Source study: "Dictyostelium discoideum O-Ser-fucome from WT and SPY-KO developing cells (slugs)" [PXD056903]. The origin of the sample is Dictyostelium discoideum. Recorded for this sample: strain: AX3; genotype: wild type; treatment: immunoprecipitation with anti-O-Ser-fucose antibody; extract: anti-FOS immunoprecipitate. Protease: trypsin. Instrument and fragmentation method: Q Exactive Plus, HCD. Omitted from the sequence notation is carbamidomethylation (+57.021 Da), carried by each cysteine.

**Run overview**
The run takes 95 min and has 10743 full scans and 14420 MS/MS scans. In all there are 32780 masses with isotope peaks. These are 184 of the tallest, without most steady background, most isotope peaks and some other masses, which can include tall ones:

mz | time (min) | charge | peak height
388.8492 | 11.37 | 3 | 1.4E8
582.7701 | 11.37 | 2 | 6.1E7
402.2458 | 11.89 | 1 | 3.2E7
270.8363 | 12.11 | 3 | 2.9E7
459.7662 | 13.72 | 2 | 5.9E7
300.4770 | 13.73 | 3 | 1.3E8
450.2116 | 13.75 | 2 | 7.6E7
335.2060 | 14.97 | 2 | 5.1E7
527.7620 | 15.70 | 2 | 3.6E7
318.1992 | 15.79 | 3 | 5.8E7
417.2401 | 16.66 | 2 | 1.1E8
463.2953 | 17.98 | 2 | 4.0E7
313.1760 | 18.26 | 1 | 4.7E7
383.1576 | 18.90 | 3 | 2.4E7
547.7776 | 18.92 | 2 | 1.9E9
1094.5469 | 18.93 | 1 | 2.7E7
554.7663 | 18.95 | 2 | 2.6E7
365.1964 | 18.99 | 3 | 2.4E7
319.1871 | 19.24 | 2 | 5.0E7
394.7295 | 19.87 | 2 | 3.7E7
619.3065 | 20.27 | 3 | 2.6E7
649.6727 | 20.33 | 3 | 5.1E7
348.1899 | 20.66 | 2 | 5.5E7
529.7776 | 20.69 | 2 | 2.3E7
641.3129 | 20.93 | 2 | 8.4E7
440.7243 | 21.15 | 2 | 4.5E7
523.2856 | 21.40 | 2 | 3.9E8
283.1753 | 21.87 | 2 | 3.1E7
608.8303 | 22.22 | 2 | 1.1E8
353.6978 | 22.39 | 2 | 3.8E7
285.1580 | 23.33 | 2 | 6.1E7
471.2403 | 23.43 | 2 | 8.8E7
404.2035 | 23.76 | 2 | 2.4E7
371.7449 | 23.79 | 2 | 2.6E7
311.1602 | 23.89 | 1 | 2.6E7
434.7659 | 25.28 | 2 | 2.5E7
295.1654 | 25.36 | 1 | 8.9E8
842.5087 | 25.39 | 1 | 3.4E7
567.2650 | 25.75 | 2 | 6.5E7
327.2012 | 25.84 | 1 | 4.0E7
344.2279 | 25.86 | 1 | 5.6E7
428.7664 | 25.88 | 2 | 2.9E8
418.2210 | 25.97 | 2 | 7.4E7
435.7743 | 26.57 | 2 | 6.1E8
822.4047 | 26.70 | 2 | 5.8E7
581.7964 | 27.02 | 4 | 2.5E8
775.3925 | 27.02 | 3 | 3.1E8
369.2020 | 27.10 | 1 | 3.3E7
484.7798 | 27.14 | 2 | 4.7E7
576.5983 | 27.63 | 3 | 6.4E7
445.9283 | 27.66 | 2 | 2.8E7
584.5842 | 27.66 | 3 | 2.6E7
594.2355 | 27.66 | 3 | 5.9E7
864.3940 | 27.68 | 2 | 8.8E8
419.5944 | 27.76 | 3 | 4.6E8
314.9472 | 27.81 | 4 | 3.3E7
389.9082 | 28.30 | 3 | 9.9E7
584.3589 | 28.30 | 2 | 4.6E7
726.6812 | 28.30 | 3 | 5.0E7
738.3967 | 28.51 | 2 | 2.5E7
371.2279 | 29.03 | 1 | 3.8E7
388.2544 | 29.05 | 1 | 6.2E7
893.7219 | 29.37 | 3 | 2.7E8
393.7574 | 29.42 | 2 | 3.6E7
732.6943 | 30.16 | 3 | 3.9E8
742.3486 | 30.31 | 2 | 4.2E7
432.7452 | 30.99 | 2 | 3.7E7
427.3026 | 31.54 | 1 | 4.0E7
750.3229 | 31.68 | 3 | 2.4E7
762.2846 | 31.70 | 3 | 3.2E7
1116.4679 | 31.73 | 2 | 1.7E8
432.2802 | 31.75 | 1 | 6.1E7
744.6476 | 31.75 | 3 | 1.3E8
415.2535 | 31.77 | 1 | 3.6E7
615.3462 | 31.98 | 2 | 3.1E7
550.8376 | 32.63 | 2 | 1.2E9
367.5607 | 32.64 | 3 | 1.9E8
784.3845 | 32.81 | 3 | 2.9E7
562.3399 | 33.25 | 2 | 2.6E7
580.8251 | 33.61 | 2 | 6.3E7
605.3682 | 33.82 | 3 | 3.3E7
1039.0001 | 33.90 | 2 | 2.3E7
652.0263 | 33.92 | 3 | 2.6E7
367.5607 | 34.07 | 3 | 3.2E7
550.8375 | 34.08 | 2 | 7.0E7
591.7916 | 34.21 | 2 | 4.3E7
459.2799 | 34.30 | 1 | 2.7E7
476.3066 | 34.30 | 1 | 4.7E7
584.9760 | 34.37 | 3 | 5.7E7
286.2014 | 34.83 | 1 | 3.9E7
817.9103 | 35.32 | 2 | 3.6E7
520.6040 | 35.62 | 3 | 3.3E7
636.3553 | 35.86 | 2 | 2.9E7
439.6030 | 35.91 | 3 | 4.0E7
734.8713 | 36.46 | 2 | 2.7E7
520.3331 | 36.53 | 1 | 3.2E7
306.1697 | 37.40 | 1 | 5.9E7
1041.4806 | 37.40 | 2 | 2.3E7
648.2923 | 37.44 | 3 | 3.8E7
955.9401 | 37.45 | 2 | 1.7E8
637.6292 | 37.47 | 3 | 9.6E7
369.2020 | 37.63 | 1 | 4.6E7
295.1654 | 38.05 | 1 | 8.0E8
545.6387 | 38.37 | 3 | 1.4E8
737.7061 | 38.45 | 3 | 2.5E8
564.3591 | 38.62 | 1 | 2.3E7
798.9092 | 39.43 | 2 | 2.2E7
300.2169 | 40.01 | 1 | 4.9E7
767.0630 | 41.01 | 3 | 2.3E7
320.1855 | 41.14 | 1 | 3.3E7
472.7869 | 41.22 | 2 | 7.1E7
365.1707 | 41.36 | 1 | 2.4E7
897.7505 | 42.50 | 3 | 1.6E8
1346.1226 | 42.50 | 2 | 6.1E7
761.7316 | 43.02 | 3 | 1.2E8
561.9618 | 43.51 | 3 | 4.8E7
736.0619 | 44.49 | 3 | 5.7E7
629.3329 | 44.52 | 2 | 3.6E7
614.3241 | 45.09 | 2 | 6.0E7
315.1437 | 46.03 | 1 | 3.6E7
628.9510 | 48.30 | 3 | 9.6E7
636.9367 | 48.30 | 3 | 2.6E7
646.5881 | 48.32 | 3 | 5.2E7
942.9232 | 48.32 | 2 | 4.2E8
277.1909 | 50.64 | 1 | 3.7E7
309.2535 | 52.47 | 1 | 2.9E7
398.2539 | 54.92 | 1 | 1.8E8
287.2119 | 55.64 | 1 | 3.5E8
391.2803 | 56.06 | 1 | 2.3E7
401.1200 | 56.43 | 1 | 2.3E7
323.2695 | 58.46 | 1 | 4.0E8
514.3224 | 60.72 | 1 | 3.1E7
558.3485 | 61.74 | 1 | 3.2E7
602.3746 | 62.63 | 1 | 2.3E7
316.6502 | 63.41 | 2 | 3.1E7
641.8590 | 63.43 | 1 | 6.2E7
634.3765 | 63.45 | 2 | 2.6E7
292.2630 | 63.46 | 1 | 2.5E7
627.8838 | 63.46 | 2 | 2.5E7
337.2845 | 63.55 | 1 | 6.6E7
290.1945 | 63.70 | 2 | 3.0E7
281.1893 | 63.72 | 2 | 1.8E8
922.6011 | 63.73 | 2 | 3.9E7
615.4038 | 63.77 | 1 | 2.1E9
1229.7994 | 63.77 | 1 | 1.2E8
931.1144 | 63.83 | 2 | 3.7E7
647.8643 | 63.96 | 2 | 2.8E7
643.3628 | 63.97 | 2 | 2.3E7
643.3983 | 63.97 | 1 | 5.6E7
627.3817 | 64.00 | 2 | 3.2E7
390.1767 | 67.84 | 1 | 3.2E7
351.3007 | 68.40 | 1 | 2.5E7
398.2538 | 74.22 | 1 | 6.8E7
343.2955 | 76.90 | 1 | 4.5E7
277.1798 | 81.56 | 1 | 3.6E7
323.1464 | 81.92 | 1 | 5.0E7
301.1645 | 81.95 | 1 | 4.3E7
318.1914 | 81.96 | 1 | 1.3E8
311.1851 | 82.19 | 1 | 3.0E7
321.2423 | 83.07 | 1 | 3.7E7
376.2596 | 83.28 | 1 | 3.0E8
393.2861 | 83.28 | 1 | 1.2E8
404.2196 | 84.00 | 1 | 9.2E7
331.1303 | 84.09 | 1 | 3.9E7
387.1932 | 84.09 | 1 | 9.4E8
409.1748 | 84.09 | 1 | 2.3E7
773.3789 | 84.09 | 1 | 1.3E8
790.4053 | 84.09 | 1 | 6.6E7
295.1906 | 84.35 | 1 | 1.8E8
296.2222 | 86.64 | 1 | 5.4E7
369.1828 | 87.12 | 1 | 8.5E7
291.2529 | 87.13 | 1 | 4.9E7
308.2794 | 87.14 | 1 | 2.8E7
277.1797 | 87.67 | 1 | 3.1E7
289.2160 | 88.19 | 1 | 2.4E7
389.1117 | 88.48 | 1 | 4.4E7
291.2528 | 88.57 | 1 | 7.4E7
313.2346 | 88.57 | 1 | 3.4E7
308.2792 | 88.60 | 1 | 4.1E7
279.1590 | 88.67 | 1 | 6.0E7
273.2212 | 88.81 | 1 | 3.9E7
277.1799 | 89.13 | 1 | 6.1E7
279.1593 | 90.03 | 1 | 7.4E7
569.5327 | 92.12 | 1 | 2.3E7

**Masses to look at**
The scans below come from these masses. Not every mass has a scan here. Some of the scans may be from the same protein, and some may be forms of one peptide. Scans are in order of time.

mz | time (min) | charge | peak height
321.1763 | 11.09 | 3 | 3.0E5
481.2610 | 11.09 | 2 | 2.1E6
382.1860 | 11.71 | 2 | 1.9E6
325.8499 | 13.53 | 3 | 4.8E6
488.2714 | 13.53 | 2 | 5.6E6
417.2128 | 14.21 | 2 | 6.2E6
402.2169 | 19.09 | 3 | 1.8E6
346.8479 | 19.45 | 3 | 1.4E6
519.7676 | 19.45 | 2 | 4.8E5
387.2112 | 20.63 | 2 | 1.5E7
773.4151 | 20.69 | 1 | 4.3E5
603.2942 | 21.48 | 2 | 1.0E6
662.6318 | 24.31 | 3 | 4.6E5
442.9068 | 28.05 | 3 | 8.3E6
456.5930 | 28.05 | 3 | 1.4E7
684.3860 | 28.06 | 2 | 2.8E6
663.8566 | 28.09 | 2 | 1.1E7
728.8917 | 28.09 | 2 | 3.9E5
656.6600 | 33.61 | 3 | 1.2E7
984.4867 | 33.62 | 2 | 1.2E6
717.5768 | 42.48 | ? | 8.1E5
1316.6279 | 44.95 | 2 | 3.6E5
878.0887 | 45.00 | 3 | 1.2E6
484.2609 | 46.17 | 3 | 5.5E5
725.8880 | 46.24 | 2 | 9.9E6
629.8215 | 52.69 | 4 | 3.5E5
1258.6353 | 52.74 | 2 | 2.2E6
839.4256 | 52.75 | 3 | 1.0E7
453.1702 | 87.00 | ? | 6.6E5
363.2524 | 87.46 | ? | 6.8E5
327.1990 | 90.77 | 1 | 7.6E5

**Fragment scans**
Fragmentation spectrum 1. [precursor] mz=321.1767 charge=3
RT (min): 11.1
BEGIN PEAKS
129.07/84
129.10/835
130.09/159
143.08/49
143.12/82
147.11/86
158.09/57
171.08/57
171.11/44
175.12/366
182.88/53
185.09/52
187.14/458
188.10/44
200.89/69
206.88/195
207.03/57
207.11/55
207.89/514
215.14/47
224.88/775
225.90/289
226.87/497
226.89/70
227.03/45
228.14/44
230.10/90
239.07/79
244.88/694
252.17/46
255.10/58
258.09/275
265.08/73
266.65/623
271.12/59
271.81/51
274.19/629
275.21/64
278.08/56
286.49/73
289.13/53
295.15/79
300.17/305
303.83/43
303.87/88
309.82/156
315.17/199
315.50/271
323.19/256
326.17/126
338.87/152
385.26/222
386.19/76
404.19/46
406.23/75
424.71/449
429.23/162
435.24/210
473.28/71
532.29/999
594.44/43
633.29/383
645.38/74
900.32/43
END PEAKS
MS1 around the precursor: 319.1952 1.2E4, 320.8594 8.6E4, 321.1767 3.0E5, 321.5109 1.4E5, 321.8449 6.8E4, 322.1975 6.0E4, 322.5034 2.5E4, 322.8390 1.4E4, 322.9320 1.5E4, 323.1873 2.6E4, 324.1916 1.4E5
Assignment: NTTIPCKK (0.98)
Source protein: Heat shock cognate 70 kDa protein 1 (hspB, P36415) (or a close relative)
Peak labels: 129.10 y1-H2O+, 130.09 y1-NH3+, 147.11 y1+, 188.10 a2+, 266.65 y4++, 275.21 y2+, 315.17 p-H2O+++, 315.50 p-NH3+++, 323.19 y5++, 386.19 internal PCK, 435.24 y3+, 532.29 y4+, 645.38 y5+

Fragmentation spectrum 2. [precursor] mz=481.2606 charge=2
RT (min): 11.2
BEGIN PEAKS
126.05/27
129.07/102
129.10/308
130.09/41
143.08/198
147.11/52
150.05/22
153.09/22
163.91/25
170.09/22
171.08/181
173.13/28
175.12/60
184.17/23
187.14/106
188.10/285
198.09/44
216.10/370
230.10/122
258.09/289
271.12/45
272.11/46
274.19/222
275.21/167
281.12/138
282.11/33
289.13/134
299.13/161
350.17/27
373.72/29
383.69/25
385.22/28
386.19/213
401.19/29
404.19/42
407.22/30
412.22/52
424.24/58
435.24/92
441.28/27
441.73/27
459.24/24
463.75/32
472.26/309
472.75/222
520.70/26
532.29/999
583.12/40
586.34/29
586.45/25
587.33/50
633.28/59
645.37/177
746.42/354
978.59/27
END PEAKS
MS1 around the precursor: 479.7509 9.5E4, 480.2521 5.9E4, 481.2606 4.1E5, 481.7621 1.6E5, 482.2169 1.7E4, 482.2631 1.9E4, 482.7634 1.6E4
Same neutral mass as scan 1, in a different charge state and at about the same time. Shared peaks include that scan's y1+, y2+, y3+, y4+ and y5+.
Assignment: NTTIPCKK (0.99)
Source protein: Heat shock cognate 70 kDa protein 1 (hspB, P36415) (or a close relative)
Peak labels: 129.10 y1-H2O+, 130.09 y1-NH3+, 147.11 y1+, 188.10 a2+, 198.09 b2-H2O+, 216.10 b2+, 230.10 internal PC-CO, 258.09 internal PC, 275.21 y2+, 289.13 internal CK, 299.13 b3-H2O+, 373.72 y6++, 386.19 internal PCK, 412.22 b4-H2O+, 424.24 y7++, 435.24 y3+, 472.26 p-H2O++, 472.75 p-NH3++, 532.29 y4+, 645.37 y5+, 746.42 y6+

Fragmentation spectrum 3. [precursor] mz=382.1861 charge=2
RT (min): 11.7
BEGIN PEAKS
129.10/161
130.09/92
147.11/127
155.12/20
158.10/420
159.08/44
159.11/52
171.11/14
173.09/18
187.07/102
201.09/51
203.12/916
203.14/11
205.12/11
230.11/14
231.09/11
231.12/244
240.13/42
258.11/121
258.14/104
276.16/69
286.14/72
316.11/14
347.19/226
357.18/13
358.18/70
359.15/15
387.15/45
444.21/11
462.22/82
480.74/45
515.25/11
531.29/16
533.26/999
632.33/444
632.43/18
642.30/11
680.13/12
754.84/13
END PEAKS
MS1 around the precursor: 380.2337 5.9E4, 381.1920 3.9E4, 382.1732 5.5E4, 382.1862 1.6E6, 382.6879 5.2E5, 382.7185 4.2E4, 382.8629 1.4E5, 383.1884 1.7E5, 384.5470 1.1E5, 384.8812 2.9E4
Assignment: MVADAEK (0.99)
Source protein: Heat shock cognate 70 kDa protein 1 (hspB, P36415)
Peak labels: 129.10 y1-H2O+, 130.09 y1-NH3+, 147.11 y1+, 159.08 internal AD-CO, 171.11 internal VA, 173.09 internal AE-CO, 187.07 internal AD, 201.09 internal AE, 203.12 a2+, 231.12 b2+, 258.11 internal ADA, 258.14 y2-H2O+, 276.16 y2+, 286.14 internal VAD, 316.11 internal DAE, 347.19 y3+, 357.18 internal VADA, 387.15 internal ADAE, 444.21 y4-H2O+, 462.22 y4+, 515.25 y5-H2O+, 533.26 y5+, 632.33 y6+

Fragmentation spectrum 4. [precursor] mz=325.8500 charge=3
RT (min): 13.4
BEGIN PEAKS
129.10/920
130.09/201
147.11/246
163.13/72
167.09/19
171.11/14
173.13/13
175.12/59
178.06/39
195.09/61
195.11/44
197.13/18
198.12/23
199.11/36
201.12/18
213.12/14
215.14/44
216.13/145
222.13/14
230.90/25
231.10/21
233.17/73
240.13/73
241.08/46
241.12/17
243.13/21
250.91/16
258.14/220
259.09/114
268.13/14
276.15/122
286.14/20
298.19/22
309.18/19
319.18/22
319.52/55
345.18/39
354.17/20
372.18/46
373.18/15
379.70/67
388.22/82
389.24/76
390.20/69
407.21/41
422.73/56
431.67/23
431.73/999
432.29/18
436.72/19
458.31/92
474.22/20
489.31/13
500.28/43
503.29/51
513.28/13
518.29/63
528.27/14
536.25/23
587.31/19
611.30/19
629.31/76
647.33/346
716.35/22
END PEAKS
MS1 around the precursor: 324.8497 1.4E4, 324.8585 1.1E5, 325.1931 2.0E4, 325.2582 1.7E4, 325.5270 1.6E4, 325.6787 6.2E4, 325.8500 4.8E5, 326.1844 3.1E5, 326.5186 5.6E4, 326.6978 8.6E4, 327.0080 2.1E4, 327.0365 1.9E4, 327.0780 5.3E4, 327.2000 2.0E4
Assignment: LSKEEIEK (0.99)
Source protein: Heat shock cognate 70 kDa protein 1 (hspB, P36415)
Peak labels: 129.10 y1-H2O+, 130.09 y1-NH3+, 147.11 y1+, 173.13 a2+, 198.12 internal SK-H2O, 201.12 b2+, 215.14 internal EI-CO, 216.13 internal SK, 231.10 internal EE-CO, 241.08 internal EE-H2O, 243.13 internal EI, 258.14 y2-H2O+, 259.09 internal EE, 276.15 y2+, 345.18 internal SKE, 354.17 internal EEI-H2O, 372.18 internal EEI, 379.70 y6-NH3++, 388.22 y6++, 389.24 y3+, 422.73 y7-H2O++, 431.73 y7++, 474.22 internal SKEE, 500.28 y4-H2O+, 518.29 y4+, 587.31 b5+, 629.31 y5-H2O+, 647.33 y5+

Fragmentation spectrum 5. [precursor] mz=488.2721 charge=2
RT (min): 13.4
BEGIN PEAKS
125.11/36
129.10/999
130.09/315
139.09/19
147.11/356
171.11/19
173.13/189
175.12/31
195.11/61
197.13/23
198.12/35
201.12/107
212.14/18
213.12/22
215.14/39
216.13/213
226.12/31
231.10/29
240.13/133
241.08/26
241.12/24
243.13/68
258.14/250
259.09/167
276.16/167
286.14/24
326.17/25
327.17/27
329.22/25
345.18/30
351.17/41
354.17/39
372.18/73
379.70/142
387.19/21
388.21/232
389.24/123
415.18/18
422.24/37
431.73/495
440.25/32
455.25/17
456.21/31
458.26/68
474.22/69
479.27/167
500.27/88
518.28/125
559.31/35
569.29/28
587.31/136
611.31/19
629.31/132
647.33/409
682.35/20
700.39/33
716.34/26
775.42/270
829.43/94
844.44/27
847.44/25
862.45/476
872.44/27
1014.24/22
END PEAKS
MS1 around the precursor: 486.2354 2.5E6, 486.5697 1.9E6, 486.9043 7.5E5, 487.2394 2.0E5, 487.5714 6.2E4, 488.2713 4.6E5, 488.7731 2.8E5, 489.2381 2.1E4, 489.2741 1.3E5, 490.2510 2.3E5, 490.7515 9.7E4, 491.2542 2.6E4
Same neutral mass as scan 4, in a different charge state and at about the same time. Shared peaks include that scan's b5+, y1+, y2+, y3+, y4+, y5+, y6++ and y7++.
Assignment: LSKEEIEK (0.99)
Source protein: Heat shock cognate 70 kDa protein 1 (hspB, P36415)
Peak labels: 129.10 y1-H2O+, 130.09 y1-NH3+, 147.11 y1+, 173.13 a2+, 198.12 internal SK-H2O, 201.12 b2+, 215.14 internal EI-CO, 216.13 internal SK, 231.10 internal EE-CO, 241.08 internal EE-H2O, 243.13 internal EI, 258.14 y2-H2O+, 259.09 internal EE, 276.16 y2+, 327.17 internal SKE-H2O, 329.22 b3+, 345.18 internal SKE, 354.17 internal EEI-H2O, 372.18 internal EEI, 379.70 y6-NH3++, 387.19 internal KEE, 388.21 y6++, 389.24 y3+, 431.73 y7++, 440.25 b4-H2O+, 458.26 b4+, 474.22 internal SKEE, 479.27 p-H2O++, 500.27 y4-H2O+, 518.28 y4+, 559.31 a5+, 569.29 b5-H2O+, 587.31 b5+, 629.31 y5-H2O+, 647.33 y5+, 700.39 b6+, 775.42 y6+, 829.43 b7+, 844.44 y7-H2O+, 862.45 y7+

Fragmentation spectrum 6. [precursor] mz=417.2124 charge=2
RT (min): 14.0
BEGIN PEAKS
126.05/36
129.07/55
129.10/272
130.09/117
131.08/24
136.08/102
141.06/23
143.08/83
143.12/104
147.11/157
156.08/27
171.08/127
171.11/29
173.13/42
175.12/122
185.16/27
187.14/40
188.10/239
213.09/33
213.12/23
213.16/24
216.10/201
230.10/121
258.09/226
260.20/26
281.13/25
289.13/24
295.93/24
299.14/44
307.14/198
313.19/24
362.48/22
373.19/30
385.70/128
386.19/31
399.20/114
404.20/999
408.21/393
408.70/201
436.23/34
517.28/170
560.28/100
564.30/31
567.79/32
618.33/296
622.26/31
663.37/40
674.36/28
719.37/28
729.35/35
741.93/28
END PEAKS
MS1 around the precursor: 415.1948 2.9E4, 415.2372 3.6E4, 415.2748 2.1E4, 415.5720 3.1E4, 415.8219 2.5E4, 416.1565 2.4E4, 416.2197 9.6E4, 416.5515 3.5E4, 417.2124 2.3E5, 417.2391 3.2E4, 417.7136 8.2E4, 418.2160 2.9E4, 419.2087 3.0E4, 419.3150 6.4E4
Against scan 2, the neutral mass is about 128.10 Da lighter. The peaks in common include scan 2's b2+ and y1+. Shifted by that mass: that scan's y3+ to 307.14 (y2+ here), y4+ to 404.20 (y3+ here), y5+ to 517.28 (y4+ here), y6+ to 618.33 (y5+ here).
Assignment: NTTIPCK (0.99)
Source protein: Heat shock cognate 70 kDa protein 1 (hspB, P36415) (or a close relative)
Peak labels: 129.10 y1-H2O+, 130.09 y1-NH3+, 147.11 y1+, 188.10 a2+, 216.10 b2+, 230.10 internal PC-CO, 258.09 internal PC, 289.13 y2-H2O+, 299.14 b3-H2O+, 307.14 y2+, 404.20 y3+, 408.21 p-H2O++, 408.70 p-NH3++, 517.28 y4+, 618.33 y5+, 719.37 y6+

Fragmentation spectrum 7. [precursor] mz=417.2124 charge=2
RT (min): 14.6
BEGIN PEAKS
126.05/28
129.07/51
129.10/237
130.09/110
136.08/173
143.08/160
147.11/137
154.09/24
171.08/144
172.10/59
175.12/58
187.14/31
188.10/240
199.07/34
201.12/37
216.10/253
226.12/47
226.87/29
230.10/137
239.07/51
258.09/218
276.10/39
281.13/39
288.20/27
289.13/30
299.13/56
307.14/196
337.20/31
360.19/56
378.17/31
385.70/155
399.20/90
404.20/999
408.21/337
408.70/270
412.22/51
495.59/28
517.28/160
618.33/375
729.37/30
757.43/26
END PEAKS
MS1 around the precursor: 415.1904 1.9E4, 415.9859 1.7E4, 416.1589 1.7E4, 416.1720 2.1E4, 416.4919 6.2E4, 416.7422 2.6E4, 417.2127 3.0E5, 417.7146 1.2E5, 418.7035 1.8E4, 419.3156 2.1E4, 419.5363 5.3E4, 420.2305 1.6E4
The same precursor as scan 6. Shared peaks include scan 6's b2+, y1+, y2+, y3+, y4+ and y5+.
Assignment: NTTIPCK (0.99)
Source protein: Heat shock cognate 70 kDa protein 1 (hspB, P36415) (or a close relative)
Peak labels: 129.10 y1-H2O+, 130.09 y1-NH3+, 147.11 y1+, 188.10 a2+, 199.07 b2-NH3+, 216.10 b2+, 230.10 internal PC-CO, 258.09 internal PC, 289.13 y2-H2O+, 299.13 b3-H2O+, 307.14 y2+, 360.19 y6++, 404.20 y3+, 408.21 p-H2O++, 408.70 p-NH3++, 412.22 b4-H2O+, 517.28 y4+, 618.33 y5+

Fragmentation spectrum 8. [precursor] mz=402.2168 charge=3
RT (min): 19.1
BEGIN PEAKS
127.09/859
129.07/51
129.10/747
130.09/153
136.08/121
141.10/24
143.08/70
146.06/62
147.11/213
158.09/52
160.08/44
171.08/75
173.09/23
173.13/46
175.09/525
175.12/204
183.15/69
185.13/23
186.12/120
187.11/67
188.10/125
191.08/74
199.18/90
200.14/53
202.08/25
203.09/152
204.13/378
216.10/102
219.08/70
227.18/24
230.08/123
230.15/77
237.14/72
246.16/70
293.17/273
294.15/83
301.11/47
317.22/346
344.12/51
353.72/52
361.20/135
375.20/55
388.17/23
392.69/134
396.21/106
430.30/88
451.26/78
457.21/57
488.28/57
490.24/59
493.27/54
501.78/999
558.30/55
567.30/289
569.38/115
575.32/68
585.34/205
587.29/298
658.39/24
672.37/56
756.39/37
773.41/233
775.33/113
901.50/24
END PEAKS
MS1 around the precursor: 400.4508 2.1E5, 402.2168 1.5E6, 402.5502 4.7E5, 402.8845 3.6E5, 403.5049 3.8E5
Assignment: AMTKDNNLLGK (0.99)
Source protein: Heat shock cognate 70 kDa protein 1 (hspB, P36415)
Peak labels: 129.10 y1-H2O+, 130.09 y1-NH3+, 147.11 y1+, 175.09 a2+, 186.12 y2-H2O+, 187.11 y2-NH3+, 199.18 internal LL-CO, 202.08 internal DN-CO, 203.09 b2+, 204.13 y2+, 227.18 internal LL, 230.08 internal DN, 230.15 internal TK, 317.22 y3+, 344.12 internal DNN, 388.17 b7++, 396.21 p-H2O+++, 430.30 y4+, 451.26 y8++, 457.21 internal DNNL, 493.27 y9-NH3++, 501.78 y9++, 558.30 y10-H2O++, 567.30 y10++, 658.39 y6+, 756.39 y7-NH3+, 773.41 y7+, 901.50 y8+

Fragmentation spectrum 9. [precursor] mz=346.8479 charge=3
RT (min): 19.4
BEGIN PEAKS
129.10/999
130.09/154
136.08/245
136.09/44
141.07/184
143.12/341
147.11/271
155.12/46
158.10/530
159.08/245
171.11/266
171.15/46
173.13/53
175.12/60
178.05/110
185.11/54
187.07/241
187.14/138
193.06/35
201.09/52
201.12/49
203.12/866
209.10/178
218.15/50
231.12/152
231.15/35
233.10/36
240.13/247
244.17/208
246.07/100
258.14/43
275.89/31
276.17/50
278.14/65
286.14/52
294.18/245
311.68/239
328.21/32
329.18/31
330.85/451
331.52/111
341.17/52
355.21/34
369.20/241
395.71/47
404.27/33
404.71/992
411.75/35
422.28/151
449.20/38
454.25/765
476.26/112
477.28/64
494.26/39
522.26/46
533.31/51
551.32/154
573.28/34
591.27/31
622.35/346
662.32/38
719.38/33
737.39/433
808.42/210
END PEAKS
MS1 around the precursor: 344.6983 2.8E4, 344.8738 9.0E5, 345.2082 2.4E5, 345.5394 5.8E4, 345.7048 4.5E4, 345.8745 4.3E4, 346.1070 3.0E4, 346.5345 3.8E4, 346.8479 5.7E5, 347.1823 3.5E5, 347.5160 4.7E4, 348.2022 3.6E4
Relative to scan 3, this peptide measures about 275.16 Da heavier. Recurring here: that scan's b2+ and y1+. Shifted by that mass: that scan's y2+ to 551.32 (y4+ here), y3+ to 622.35 (y5+ here), y4+ to 737.39 (y6+ here), y5+ to 808.42 (y7+ here).
Assignment: MVADAEKFK (0.99)
Source protein: Heat shock cognate 70 kDa protein 1 (hspB, P36415)
Peak labels: 129.10 y1-H2O+, 130.09 y1-NH3+, 143.12 internal VA-CO, 147.11 y1+, 159.08 internal AD-CO, 171.11 internal VA, 187.07 internal AD, 201.09 internal AE, 203.12 a2+, 231.12 b2+, 240.13 internal EK-H2O, 258.14 internal EK, 276.17 y2-H2O+, 286.14 internal VAD, 294.18 y2+, 311.68 y5++, 329.18 internal AEK, 341.17 p-NH3+++, 369.20 y6++, 395.71 y7-H2O++, 404.27 y3-H2O+, 404.71 y7++, 422.28 y3+, 454.25 y8++, 533.31 y4-H2O+, 551.32 y4+, 622.35 y5+, 719.38 y6-H2O+, 737.39 y6+, 808.42 y7+

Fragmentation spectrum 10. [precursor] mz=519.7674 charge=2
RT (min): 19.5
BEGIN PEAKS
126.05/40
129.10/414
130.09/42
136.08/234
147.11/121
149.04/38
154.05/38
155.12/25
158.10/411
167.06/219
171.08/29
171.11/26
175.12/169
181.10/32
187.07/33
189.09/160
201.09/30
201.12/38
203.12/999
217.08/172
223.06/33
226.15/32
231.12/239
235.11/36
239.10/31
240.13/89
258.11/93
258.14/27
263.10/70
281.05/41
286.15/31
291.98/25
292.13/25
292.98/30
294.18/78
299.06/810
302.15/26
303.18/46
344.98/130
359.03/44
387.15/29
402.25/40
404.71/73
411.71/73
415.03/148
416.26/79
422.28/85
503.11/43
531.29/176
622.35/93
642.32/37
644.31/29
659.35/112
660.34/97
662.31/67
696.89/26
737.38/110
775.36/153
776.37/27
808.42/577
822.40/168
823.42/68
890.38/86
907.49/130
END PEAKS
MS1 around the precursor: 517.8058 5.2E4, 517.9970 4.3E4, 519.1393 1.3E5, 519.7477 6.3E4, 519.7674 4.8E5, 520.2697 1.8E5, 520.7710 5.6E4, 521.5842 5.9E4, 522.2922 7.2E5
Same neutral mass as scan 9, in a different charge state and at about the same time. Recurring here: that scan's b2+, y1+, y2+, y3+, y5+, y6+, y7+ and y7++.
Assignment: MVADAEKFK (0.99)
Source protein: Heat shock cognate 70 kDa protein 1 (hspB, P36415)
Peak labels: 129.10 y1-H2O+, 130.09 y1-NH3+, 147.11 y1+, 203.12 a2+, 231.12 b2+, 258.11 internal ADA, 294.18 y2+, 302.15 b3+, 387.15 internal ADAE, 404.71 y7++, 422.28 y3+, 622.35 y5+, 737.38 y6+, 808.42 y7+, 907.49 y8+
Probable co-eluting peptide: FDDEEVQR/2 at m/z 519.23, with 175.12 y1+, 263.10 b2+, 303.18 y2+, 402.25 y3+, 531.29 y4+, 775.36 y6+, 890.38 y7+

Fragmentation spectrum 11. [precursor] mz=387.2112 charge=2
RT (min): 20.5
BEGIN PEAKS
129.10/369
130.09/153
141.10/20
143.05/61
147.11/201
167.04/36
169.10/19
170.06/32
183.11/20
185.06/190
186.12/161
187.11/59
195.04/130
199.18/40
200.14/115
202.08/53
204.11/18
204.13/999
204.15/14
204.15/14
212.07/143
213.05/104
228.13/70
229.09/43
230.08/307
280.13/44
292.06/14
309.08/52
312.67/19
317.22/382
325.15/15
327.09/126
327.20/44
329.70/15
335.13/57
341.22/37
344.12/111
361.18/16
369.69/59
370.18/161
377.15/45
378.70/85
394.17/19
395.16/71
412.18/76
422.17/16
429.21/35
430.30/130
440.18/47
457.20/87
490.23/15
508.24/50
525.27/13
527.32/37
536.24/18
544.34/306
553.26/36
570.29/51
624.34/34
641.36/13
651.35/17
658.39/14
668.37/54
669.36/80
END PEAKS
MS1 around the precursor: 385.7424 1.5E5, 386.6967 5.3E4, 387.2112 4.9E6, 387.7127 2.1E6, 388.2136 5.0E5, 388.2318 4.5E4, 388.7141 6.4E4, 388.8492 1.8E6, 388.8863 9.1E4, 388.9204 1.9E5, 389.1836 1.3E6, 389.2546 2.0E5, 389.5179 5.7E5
Relative to scan 8, the neutral mass is about 431.22 Da lighter. The peaks in common include scan 8's y1+, y2+, y3+, y4+ and y6+.
Assignment: DNNLLGK (0.99)
Source protein: Heat shock cognate 70 kDa protein 1 (hspB, P36415) (or a close relative)
Peak labels: 129.10 y1-H2O+, 130.09 y1-NH3+, 147.11 y1+, 186.12 y2-H2O+, 187.11 y2-NH3+, 200.14 internal NL-CO, 202.08 a2+, 204.13 y2+, 212.07 b2-H2O+, 213.05 b2-NH3+, 228.13 internal NL, 229.09 internal NN, 230.08 b2+, 317.22 y3+, 327.09 b3-NH3+, 329.70 y6++, 341.22 internal NLL, 344.12 b3+, 378.70 p-NH3++, 429.21 a4+, 430.30 y4+, 440.18 b4-NH3+, 457.20 b4+, 527.32 y5-NH3+, 544.34 y5+, 553.26 b5-NH3+, 570.29 b5+, 641.36 y6-NH3+, 658.39 y6+

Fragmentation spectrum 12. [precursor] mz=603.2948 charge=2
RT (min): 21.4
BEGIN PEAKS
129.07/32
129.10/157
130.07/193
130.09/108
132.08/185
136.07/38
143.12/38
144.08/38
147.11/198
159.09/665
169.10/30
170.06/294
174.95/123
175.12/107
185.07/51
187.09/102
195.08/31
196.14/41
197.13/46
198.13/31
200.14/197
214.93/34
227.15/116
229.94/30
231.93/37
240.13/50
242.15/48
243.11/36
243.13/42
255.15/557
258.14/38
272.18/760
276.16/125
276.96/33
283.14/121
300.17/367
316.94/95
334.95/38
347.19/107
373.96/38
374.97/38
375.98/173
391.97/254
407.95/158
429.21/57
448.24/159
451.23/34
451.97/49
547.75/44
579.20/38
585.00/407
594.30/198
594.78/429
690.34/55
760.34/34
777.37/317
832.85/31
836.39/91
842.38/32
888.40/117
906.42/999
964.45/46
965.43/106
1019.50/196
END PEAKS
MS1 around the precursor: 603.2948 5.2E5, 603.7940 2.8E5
Assignment: WLESNQTAEK (0.99)
Source protein: Heat shock cognate 70 kDa protein 1 (hspB, P36415)
Peak labels: 129.10 y1-H2O+, 130.09 y1-NH3+, 147.11 y1+, 159.09 imm. W, 243.11 internal NQ, 243.13 internal LE, 258.14 y2-H2O+, 272.18 a2+, 276.16 y2+, 300.17 b2+, 347.19 y3+, 429.21 b3+, 448.24 y4+, 594.78 p-NH3++, 690.34 y6+, 760.34 y7-NH3+, 777.37 y7+, 888.40 y8-H2O+, 906.42 y8+, 1019.50 y9+

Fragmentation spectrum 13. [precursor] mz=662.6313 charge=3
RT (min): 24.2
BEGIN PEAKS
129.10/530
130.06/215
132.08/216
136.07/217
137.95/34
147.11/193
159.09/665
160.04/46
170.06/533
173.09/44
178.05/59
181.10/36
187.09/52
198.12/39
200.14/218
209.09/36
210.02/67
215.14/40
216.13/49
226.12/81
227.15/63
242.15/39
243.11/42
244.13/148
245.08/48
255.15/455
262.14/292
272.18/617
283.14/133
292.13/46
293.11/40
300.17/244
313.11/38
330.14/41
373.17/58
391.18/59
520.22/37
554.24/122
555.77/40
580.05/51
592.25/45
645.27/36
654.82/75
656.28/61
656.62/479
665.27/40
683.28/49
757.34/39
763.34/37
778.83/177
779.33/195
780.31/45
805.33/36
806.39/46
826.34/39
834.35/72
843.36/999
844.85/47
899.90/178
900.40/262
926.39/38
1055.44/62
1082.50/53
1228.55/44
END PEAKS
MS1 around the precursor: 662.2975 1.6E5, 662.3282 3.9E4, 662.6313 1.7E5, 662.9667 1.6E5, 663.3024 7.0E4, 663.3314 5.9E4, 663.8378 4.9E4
Assignment: WLESNQTAEKDEYEDK as its M+1 isotope (0.99)
Source protein: Heat shock cognate 70 kDa protein 1 (hspB, P36415)
Peak labels: 129.10 y1-H2O+, 136.07 imm. Y, 147.11 y1+, 159.09 imm. W, 173.09 internal TA, 187.09 y3-H2O++, 243.11 internal NQ, 244.13 y2-H2O+, 245.08 internal DE, 262.14 y2+, 272.18 a2+, 293.11 internal EY, 300.17 b2+, 330.14 internal SNQ, 373.17 y3-H2O+, 391.18 y3+, 554.24 y4+, 656.28 p-H2O+++, 656.62 p-NH3+++, 665.27 y5-H2O+, 683.28 y5+, 778.83 y13++, 779.33 y13++ M+1, 780.31 y6-H2O+, 834.35 y14-H2O++, 843.36 y14++, 899.90 y15++, 900.40 y15++ M+1, 926.39 y7+, 1055.44 y8+

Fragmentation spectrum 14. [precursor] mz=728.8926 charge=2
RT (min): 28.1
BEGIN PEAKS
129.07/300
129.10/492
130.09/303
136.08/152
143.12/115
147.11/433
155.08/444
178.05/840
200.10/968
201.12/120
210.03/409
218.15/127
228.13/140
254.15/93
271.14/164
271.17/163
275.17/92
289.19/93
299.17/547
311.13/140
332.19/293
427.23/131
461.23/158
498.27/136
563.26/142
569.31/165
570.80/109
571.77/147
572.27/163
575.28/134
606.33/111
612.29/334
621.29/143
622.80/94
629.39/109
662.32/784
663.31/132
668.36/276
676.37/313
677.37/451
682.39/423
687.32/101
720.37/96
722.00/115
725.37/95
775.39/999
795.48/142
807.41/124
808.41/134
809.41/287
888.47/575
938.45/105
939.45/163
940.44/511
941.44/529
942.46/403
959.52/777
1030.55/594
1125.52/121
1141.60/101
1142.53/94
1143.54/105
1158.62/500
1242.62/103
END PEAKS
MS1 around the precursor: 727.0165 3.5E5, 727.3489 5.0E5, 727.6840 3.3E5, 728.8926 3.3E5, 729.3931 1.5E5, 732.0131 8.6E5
Assignment: GAAVQAAILSNEGGAK (0.99)
Source protein: Heat shock cognate 70 kDa protein 1 (hspB, P36415) (or a close relative)
Peak labels: 129.07 b2+, 129.10 y1-H2O+, 130.09 y1-NH3+, 147.11 y1+, 200.10 b3+, 201.12 y2-NH3+, 218.15 y2+, 228.13 internal VQ, 271.14 internal QAA, 271.17 a4+, 275.17 y3+, 299.17 b4+, 332.19 y4+, 427.23 b5+, 461.23 y5+, 498.27 b6+, 569.31 b7+, 570.80 y12-H2O++, 575.28 y6+, 662.32 y7+, 682.39 b8+, 720.37 p-NH3++, 775.39 y8+, 795.48 b9+, 888.47 y9+, 959.52 y10+, 1030.55 y11+, 1141.60 y12-NH3+, 1158.62 y12+

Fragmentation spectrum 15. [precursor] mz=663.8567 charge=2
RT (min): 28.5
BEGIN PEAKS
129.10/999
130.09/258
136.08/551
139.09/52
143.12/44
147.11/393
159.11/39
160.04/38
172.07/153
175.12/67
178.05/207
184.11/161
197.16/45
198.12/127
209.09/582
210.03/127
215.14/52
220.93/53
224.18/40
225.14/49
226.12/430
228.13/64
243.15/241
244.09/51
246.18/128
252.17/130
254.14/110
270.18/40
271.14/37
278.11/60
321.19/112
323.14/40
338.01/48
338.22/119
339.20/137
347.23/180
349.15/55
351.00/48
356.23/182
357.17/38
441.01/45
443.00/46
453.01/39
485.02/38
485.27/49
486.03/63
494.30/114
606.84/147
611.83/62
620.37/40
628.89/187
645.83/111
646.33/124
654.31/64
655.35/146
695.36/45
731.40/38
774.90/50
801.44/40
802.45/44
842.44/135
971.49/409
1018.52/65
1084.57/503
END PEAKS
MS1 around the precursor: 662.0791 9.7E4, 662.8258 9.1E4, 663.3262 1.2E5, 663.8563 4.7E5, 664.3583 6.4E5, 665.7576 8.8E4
Assignment: NKLENYAFTVK (0.99)
Source protein: Heat shock cognate 70 kDa protein 1 (hspB, P36415)
Peak labels: 129.10 y1-H2O+, 130.09 y1-NH3+, 136.08 imm. Y, 147.11 y1+, 225.14 b2-H2O+, 226.12 b2-NH3+, 243.15 b2+, 244.09 internal EN, 246.18 y2+, 278.11 internal NY, 338.22 b3-H2O+, 339.20 b3-NH3+, 347.23 y3+, 349.15 internal NYA, 356.23 b3+, 357.17 internal LEN, 485.27 b4+, 494.30 y4+, 606.84 y10++, 655.35 p-NH3++, 842.44 y7+, 971.49 y8+, 1084.57 y9+

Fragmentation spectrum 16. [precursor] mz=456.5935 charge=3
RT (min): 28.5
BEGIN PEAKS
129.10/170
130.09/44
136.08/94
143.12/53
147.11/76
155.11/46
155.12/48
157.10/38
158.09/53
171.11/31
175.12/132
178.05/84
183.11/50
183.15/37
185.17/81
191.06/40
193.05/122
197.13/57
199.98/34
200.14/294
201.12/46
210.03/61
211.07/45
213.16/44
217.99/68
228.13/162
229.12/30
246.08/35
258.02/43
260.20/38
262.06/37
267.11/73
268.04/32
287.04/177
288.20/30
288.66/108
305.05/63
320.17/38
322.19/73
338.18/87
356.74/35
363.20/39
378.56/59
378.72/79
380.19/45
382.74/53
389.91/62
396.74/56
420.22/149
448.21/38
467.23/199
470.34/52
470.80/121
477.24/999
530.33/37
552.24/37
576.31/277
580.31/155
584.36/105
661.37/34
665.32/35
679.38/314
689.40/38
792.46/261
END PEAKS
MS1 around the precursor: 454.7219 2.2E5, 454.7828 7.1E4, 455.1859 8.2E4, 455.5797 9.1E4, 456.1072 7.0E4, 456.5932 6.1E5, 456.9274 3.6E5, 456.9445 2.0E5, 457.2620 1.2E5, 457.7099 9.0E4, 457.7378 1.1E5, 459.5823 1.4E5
Assignment: SIHEIVLVGGSTR (0.99)
Source protein: Heat shock cognate 70 kDa protein 1 (hspB, P36415)
Peak labels: 129.10 internal VG-CO, 157.10 internal VG, 158.09 y1-NH3+, 175.12 y1+, 183.11 b2-H2O+, 185.17 internal IV-CO, 201.12 b2+, 213.16 internal IV, 267.11 internal HE, 288.66 y6++, 320.17 b3-H2O+, 338.18 b3+, 363.20 y3+, 380.19 internal IHE, 396.74 b7++, 420.22 y4+, 467.23 b4+, 477.24 y5+, 576.31 y6+, 580.31 b5+, 661.37 b6-H2O+, 679.38 b6+, 689.40 y7+, 792.46 b7+

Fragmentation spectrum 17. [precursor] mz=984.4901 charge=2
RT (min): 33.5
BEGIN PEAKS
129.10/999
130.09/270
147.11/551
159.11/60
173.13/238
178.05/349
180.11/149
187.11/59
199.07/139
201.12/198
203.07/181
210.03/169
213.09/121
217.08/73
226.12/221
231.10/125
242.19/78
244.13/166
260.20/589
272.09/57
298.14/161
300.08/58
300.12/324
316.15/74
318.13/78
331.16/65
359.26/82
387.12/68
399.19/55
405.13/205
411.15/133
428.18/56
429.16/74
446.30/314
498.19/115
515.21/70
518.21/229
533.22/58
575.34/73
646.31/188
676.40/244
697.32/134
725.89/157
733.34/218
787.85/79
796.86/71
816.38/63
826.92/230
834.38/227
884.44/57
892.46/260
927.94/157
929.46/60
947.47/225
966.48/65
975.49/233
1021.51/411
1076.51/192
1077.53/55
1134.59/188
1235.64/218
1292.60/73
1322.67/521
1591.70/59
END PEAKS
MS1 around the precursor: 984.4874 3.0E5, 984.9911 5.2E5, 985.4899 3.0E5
Assignment: ISDSDKSTIESETESVLK (0.99)
Source protein: Heat shock cognate 70 kDa protein 1 (hspB, P36415)
Peak labels: 129.10 y1-H2O+, 130.09 y1-NH3+, 147.11 y1+, 159.11 internal SV-CO, 173.13 a2+, 187.11 internal SV, 199.07 internal ES-H2O, 201.12 b2+, 203.07 internal SD, 213.09 internal ET-H2O, 217.08 internal ES, 231.10 internal ET, 242.19 y2-H2O+, 244.13 internal DK, 260.20 y2+, 298.14 b3-H2O+, 300.12 internal SET-H2O, 316.15 b3+, 318.13 internal SET, 331.16 internal SDK, 359.26 y3+, 405.13 internal SDSD, 446.30 y4+, 518.21 b5+, 575.34 y5+, 646.31 b6+, 676.40 y6+, 697.32 b13++, 725.89 y13++, 733.34 b7+, 816.38 b8-H2O+, 826.92 y15++, 834.38 b8+, 884.44 y16++, 892.46 y8+, 927.94 y17++, 929.46 b9-H2O+, 947.47 b9+, 975.49 p-H2O++, 1021.51 y9+, 1076.51 b10+, 1134.59 y10+, 1235.64 y11+, 1292.60 b12+, 1322.67 y12+, 1591.70 b15-H2O+

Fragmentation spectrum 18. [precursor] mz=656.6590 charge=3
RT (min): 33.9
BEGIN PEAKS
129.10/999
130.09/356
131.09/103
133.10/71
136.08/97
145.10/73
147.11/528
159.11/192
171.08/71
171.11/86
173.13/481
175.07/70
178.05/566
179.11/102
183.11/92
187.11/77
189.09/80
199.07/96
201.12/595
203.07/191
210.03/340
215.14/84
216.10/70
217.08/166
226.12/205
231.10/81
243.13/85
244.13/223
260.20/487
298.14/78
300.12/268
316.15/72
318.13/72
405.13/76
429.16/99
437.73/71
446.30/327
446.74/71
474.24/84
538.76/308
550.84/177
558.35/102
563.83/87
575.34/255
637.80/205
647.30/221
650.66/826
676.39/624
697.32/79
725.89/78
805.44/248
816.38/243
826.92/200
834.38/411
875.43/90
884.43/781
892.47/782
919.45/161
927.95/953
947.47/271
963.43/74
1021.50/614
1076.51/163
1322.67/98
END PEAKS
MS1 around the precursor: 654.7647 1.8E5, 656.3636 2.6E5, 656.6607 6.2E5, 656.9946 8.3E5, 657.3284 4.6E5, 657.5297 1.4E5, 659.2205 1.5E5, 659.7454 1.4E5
Same neutral mass as scan 17, in a different charge state and at about the same time. The peaks in common include scan 17's y6+, y8+, y9+, y12+, y13++, y15++, y16++ and y17++.
Assignment: ISDSDKSTIESETESVLK (0.99)
Source protein: Heat shock cognate 70 kDa protein 1 (hspB, P36415)
Peak labels: 129.10 y1-H2O+, 130.09 y1-NH3+, 147.11 y1+, 159.11 internal SV-CO, 171.08 internal ST-H2O, 173.13 a2+, 175.07 internal SD-CO, 183.11 b2-H2O+, 187.11 internal SV, 189.09 internal ST, 199.07 internal ES-H2O, 201.12 b2+, 203.07 internal SD, 215.14 y4-NH3++, 217.08 internal ES, 231.10 internal ET, 243.13 internal IE, 244.13 internal DK, 260.20 y2+, 298.14 b3-H2O+, 300.12 internal SET-H2O, 316.15 b3+, 318.13 internal SET, 405.13 internal SDSD, 437.73 y8-H2O++, 446.30 y4+, 446.74 y8++, 474.24 b9++, 538.76 b10++, 575.34 y5+, 637.80 b12-H2O++, 650.66 p-H2O+++, 676.39 y6+, 697.32 b13++, 725.89 y13++, 805.44 y7+, 816.38 b8-H2O+, 826.92 y15++, 834.38 b8+, 875.43 y8-NH3+, 884.43 y16++, 892.47 y8+, 927.95 y17++, 947.47 b9+, 1021.50 y9+, 1076.51 b10+, 1322.67 y12+

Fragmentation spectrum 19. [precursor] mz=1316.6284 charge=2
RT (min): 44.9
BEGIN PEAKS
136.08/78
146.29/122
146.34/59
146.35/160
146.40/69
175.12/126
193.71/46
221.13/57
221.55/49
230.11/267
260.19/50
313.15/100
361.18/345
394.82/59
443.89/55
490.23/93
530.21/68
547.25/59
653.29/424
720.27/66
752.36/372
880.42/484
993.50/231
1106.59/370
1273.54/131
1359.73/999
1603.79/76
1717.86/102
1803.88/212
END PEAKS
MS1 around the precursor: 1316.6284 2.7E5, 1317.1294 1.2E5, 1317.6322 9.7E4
Assignment: TQTFSTYSDNQPGVLIQVYEGER (0.99)
Source protein: Heat shock cognate 70 kDa protein 1 (hspB, P36415)
Peak labels: 136.08 imm. Y, 175.12 y1+, 230.11 b2+, 313.15 b3-H2O+, 361.18 y3+, 490.23 y4+, 547.25 b5-H2O+, 653.29 y5+, 752.36 y6+, 880.42 y7+, 993.50 y8+, 1106.59 y9+, 1273.54 b11+, 1359.73 y12+, 1803.88 y16+

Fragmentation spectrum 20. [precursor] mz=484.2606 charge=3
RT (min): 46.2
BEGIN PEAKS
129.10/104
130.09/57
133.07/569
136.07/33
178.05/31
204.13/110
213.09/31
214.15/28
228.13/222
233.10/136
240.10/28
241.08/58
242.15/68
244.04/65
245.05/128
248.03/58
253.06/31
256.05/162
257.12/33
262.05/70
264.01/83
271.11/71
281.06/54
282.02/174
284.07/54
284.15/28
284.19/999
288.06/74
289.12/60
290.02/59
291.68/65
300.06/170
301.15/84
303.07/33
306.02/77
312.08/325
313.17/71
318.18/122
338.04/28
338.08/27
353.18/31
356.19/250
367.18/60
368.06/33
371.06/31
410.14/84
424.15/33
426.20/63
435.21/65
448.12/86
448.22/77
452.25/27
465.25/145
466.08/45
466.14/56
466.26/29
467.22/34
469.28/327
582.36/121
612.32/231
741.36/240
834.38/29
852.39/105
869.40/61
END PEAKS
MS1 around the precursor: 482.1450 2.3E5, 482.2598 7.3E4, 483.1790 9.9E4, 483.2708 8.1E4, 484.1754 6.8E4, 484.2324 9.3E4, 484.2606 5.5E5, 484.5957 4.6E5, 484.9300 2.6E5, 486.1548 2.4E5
Assignment: VQQLLQEFFNGK (0.99)
Source protein: Heat shock cognate 70 kDa protein 1 (hspB, P36415)
Peak labels: 129.10 y1-H2O+, 130.09 y1-NH3+, 204.13 y2+, 228.13 b2+, 301.15 y3-NH3+, 318.18 y3+, 356.19 b3+, 426.20 y7-H2O++, 435.21 y7++, 448.22 y4-NH3+, 452.25 b4-NH3+, 465.25 y4+, 469.28 b4+, 582.36 b5+, 612.32 y5+, 741.36 y6+, 852.39 y7-NH3+, 869.40 y7+

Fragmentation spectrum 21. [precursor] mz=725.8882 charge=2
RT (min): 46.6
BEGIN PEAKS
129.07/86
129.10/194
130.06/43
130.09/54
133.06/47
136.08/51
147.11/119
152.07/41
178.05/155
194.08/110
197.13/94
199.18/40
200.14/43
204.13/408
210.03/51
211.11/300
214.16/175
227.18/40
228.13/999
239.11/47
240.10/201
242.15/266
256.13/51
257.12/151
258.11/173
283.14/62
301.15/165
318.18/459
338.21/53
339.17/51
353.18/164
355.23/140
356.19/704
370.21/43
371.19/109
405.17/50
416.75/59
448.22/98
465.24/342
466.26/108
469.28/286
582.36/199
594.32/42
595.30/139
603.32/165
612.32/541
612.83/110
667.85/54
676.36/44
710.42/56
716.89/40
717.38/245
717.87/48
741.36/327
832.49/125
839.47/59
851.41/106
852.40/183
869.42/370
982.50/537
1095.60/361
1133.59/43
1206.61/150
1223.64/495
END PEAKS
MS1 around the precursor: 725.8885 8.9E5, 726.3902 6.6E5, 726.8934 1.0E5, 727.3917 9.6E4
The same neutral mass as scan 20, at another charge and at about the same time. Recurring here: that scan's b4+, b5+, y2+, y3+, y4+, y5+, y6+ and y7+.
Assignment: VQQLLQEFFNGK (0.99)
Source protein: Heat shock cognate 70 kDa protein 1 (hspB, P36415)
Peak labels: 129.10 y1-H2O+, 130.09 y1-NH3+, 147.11 y1+, 199.18 internal LL-CO, 200.14 a2+, 204.13 y2+, 211.11 b2-NH3+, 214.16 internal QL-CO, 227.18 internal LL, 228.13 b2+, 240.10 internal QE-H2O, 242.15 internal QL, 257.12 internal QQ, 258.11 internal QE, 301.15 y3-NH3+, 318.18 y3+, 339.17 b3-NH3+, 353.18 internal LQE-H2O, 355.23 internal QLL, 356.19 b3+, 370.21 internal QQL, 371.19 internal LQE, 405.17 internal QEF, 448.22 y4-NH3+, 465.24 y4+, 469.28 b4+, 582.36 b5+, 595.30 y5-NH3+, 603.32 y10-H2O++, 612.32 y5+, 667.85 y11-NH3++, 676.36 y11++, 710.42 b6+, 716.89 p-H2O++, 717.38 p-NH3++, 741.36 y6+, 839.47 b7+, 851.41 y7-H2O+, 852.40 y7-NH3+, 869.42 y7+, 982.50 y8+, 1095.60 y9+, 1133.59 b9+, 1206.61 y10-NH3+, 1223.64 y10+

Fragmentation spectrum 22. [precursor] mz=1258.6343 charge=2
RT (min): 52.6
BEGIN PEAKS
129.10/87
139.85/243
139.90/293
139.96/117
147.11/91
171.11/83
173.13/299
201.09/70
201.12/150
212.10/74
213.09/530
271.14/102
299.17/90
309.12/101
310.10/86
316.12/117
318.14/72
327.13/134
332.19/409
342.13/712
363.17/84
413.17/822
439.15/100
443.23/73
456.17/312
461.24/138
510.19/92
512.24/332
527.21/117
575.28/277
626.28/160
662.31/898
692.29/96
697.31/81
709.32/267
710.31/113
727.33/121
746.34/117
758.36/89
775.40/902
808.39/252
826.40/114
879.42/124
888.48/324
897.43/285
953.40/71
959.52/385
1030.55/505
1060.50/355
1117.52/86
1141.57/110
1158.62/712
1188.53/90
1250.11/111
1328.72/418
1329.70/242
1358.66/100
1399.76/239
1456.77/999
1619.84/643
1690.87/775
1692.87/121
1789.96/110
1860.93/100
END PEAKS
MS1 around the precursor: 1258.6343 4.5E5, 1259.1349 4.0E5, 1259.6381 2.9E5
Relative to scan 14, this peptide measures about 1059.48 Da heavier. The peaks in common include that scan's y5+, y6+, y7+, y8+, y9+, y10+, y11+ and y12+. Shifted by that mass: that scan's b4+ to 1358.66 (b14+ here).
Assignment: SINPDEAVAYGAAVQAAILSNEGGAK (0.99)
Source protein: Heat shock cognate 70 kDa protein 1 (hspB, P36415) (or a close relative)
Peak labels: 129.10 y1-H2O+, 147.11 y1+, 171.11 internal AV, 173.13 a2+, 201.09 internal EA, 201.12 b2+, 212.10 internal NP, 213.09 internal PD, 271.14 internal QAA, 299.17 internal AVQ, 316.12 internal DEA, 327.13 internal NPD, 332.19 y4+, 342.13 internal PDE, 363.17 internal AYGA, 413.17 internal PDEA, 443.23 y5-H2O+, 456.17 internal NPDE, 461.24 y5+, 512.24 internal PDEAV, 575.28 y6+, 662.31 y7+, 709.32 b7-H2O+, 710.31 b7-NH3+, 727.33 b7+, 758.36 y8-NH3+, 775.40 y8+, 808.39 b8-H2O+, 826.40 b8+, 879.42 b9-H2O+, 888.48 y9+, 897.43 b9+, 959.52 y10+, 1030.55 y11+, 1060.50 b10+, 1117.52 b11+, 1158.62 y12+, 1250.11 p-NH3++, 1328.72 y14+, 1358.66 b14+, 1399.76 y15+, 1456.77 y16+, 1619.84 y17+, 1690.87 y18+, 1789.96 y19+

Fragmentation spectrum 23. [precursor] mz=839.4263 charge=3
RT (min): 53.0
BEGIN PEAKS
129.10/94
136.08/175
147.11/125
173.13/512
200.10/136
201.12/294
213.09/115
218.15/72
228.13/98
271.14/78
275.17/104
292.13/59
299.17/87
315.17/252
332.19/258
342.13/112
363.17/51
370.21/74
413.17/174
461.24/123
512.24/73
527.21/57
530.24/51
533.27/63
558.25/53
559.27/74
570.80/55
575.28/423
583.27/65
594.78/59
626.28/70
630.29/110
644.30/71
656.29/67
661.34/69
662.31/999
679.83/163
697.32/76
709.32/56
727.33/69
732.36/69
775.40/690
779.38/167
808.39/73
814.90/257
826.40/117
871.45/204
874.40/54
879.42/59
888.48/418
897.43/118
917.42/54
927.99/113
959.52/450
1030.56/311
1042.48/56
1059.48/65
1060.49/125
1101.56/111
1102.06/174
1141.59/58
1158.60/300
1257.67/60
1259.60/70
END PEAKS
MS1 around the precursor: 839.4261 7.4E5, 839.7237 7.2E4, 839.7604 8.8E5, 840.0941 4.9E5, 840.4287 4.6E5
Same neutral mass as scan 22, in a different charge state and at about the same time. Recurring here: scan 22's y5+, y6+, y7+, y8+, y9+, y10+, y11+ and y12+.
Assignment: SINPDEAVAYGAAVQAAILSNEGGAK (0.99)
Source protein: Heat shock cognate 70 kDa protein 1 (hspB, P36415) (or a close relative)
Peak labels: 129.10 y1-H2O+, 136.08 imm. Y, 147.11 y1+, 173.13 a2+, 200.10 internal QA, 201.12 b2+, 213.09 internal PD, 218.15 y2+, 228.13 internal IN, 271.14 internal QAA, 275.17 y3+, 292.13 internal AYG, 299.17 internal AVQ, 315.17 b3+, 332.19 y4+, 342.13 internal PDE, 363.17 internal AYGA, 370.21 internal AAVQ, 413.17 internal PDEA, 461.24 y5+, 512.24 internal PDEAV, 558.25 y6-NH3+, 570.80 y12-H2O++, 575.28 y6+, 583.27 internal PDEAVA, 644.30 y7-H2O+, 656.29 b6+, 662.31 y7+, 709.32 b7-H2O+, 727.33 b7+, 775.40 y8+, 808.39 b8-H2O+, 826.40 b8+, 871.45 y9-NH3+, 879.42 b9-H2O+, 888.48 y9+, 897.43 b9+, 959.52 y10+, 1030.56 y11+, 1042.48 b10-H2O+, 1060.49 b10+, 1101.56 y23++, 1102.06 y23++ M+1, 1141.59 y12-NH3+, 1158.60 y12+, 1257.67 y13+, 1259.60 b13+

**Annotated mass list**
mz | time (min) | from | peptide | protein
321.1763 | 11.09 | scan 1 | NTTIPCKK | hspB (or a close relative)
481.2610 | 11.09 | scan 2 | NTTIPCKK | hspB (or a close relative)
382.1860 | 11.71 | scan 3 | MVADAEK | hspB
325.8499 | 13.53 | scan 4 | LSKEEIEK | hspB
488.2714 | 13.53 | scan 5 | LSKEEIEK | hspB
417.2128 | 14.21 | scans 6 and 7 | NTTIPCK | hspB (or a close relative)
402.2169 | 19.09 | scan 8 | AMTKDNNLLGK | hspB
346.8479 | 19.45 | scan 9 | MVADAEKFK | hspB
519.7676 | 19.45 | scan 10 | MVADAEKFK | hspB
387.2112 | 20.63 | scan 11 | DNNLLGK | hspB (or a close relative)
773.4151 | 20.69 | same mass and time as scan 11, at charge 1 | DNNLLGK | hspB (or a close relative)
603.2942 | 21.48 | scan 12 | WLESNQTAEK | hspB
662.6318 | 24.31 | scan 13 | WLESNQTAEKDEYEDK as its M+1 isotope | hspB
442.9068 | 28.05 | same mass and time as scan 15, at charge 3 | NKLENYAFTVK | hspB
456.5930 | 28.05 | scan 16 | SIHEIVLVGGSTR | hspB
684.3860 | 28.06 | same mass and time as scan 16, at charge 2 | SIHEIVLVGGSTR | hspB
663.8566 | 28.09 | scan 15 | NKLENYAFTVK | hspB
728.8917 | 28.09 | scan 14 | GAAVQAAILSNEGGAK | hspB (or a close relative)
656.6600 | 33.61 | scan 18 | ISDSDKSTIESETESVLK | hspB
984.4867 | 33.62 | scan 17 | ISDSDKSTIESETESVLK | hspB
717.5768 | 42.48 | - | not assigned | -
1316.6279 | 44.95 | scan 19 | TQTFSTYSDNQPGVLIQVYEGER | hspB
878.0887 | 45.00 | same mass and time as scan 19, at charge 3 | TQTFSTYSDNQPGVLIQVYEGER | hspB
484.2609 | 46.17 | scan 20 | VQQLLQEFFNGK | hspB
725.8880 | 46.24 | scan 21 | VQQLLQEFFNGK | hspB
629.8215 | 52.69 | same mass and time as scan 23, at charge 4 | SINPDEAVAYGAAVQAAILSNEGGAK | hspB (or a close relative)
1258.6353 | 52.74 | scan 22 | SINPDEAVAYGAAVQAAILSNEGGAK | hspB (or a close relative)
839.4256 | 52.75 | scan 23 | SINPDEAVAYGAAVQAAILSNEGGAK | hspB (or a close relative)
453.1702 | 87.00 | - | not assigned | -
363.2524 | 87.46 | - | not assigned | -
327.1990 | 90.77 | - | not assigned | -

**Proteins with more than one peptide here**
- Scans 1, 2, 3, 4, 5, 6, 7, 8, 9, 10, 11, 12, 13, 14, 15, 16, 17, 18, 19, 20, 21, 22 and 23: 16 peptides of Heat shock cognate 70 kDa protein 1 (hspB, P36415). These scans cover residues 328-340, 344-355, 360-385, 415-456, 508-524, 538-548 and 560-593 of its 640 residues. 5 of the peptides could also come from a close relative.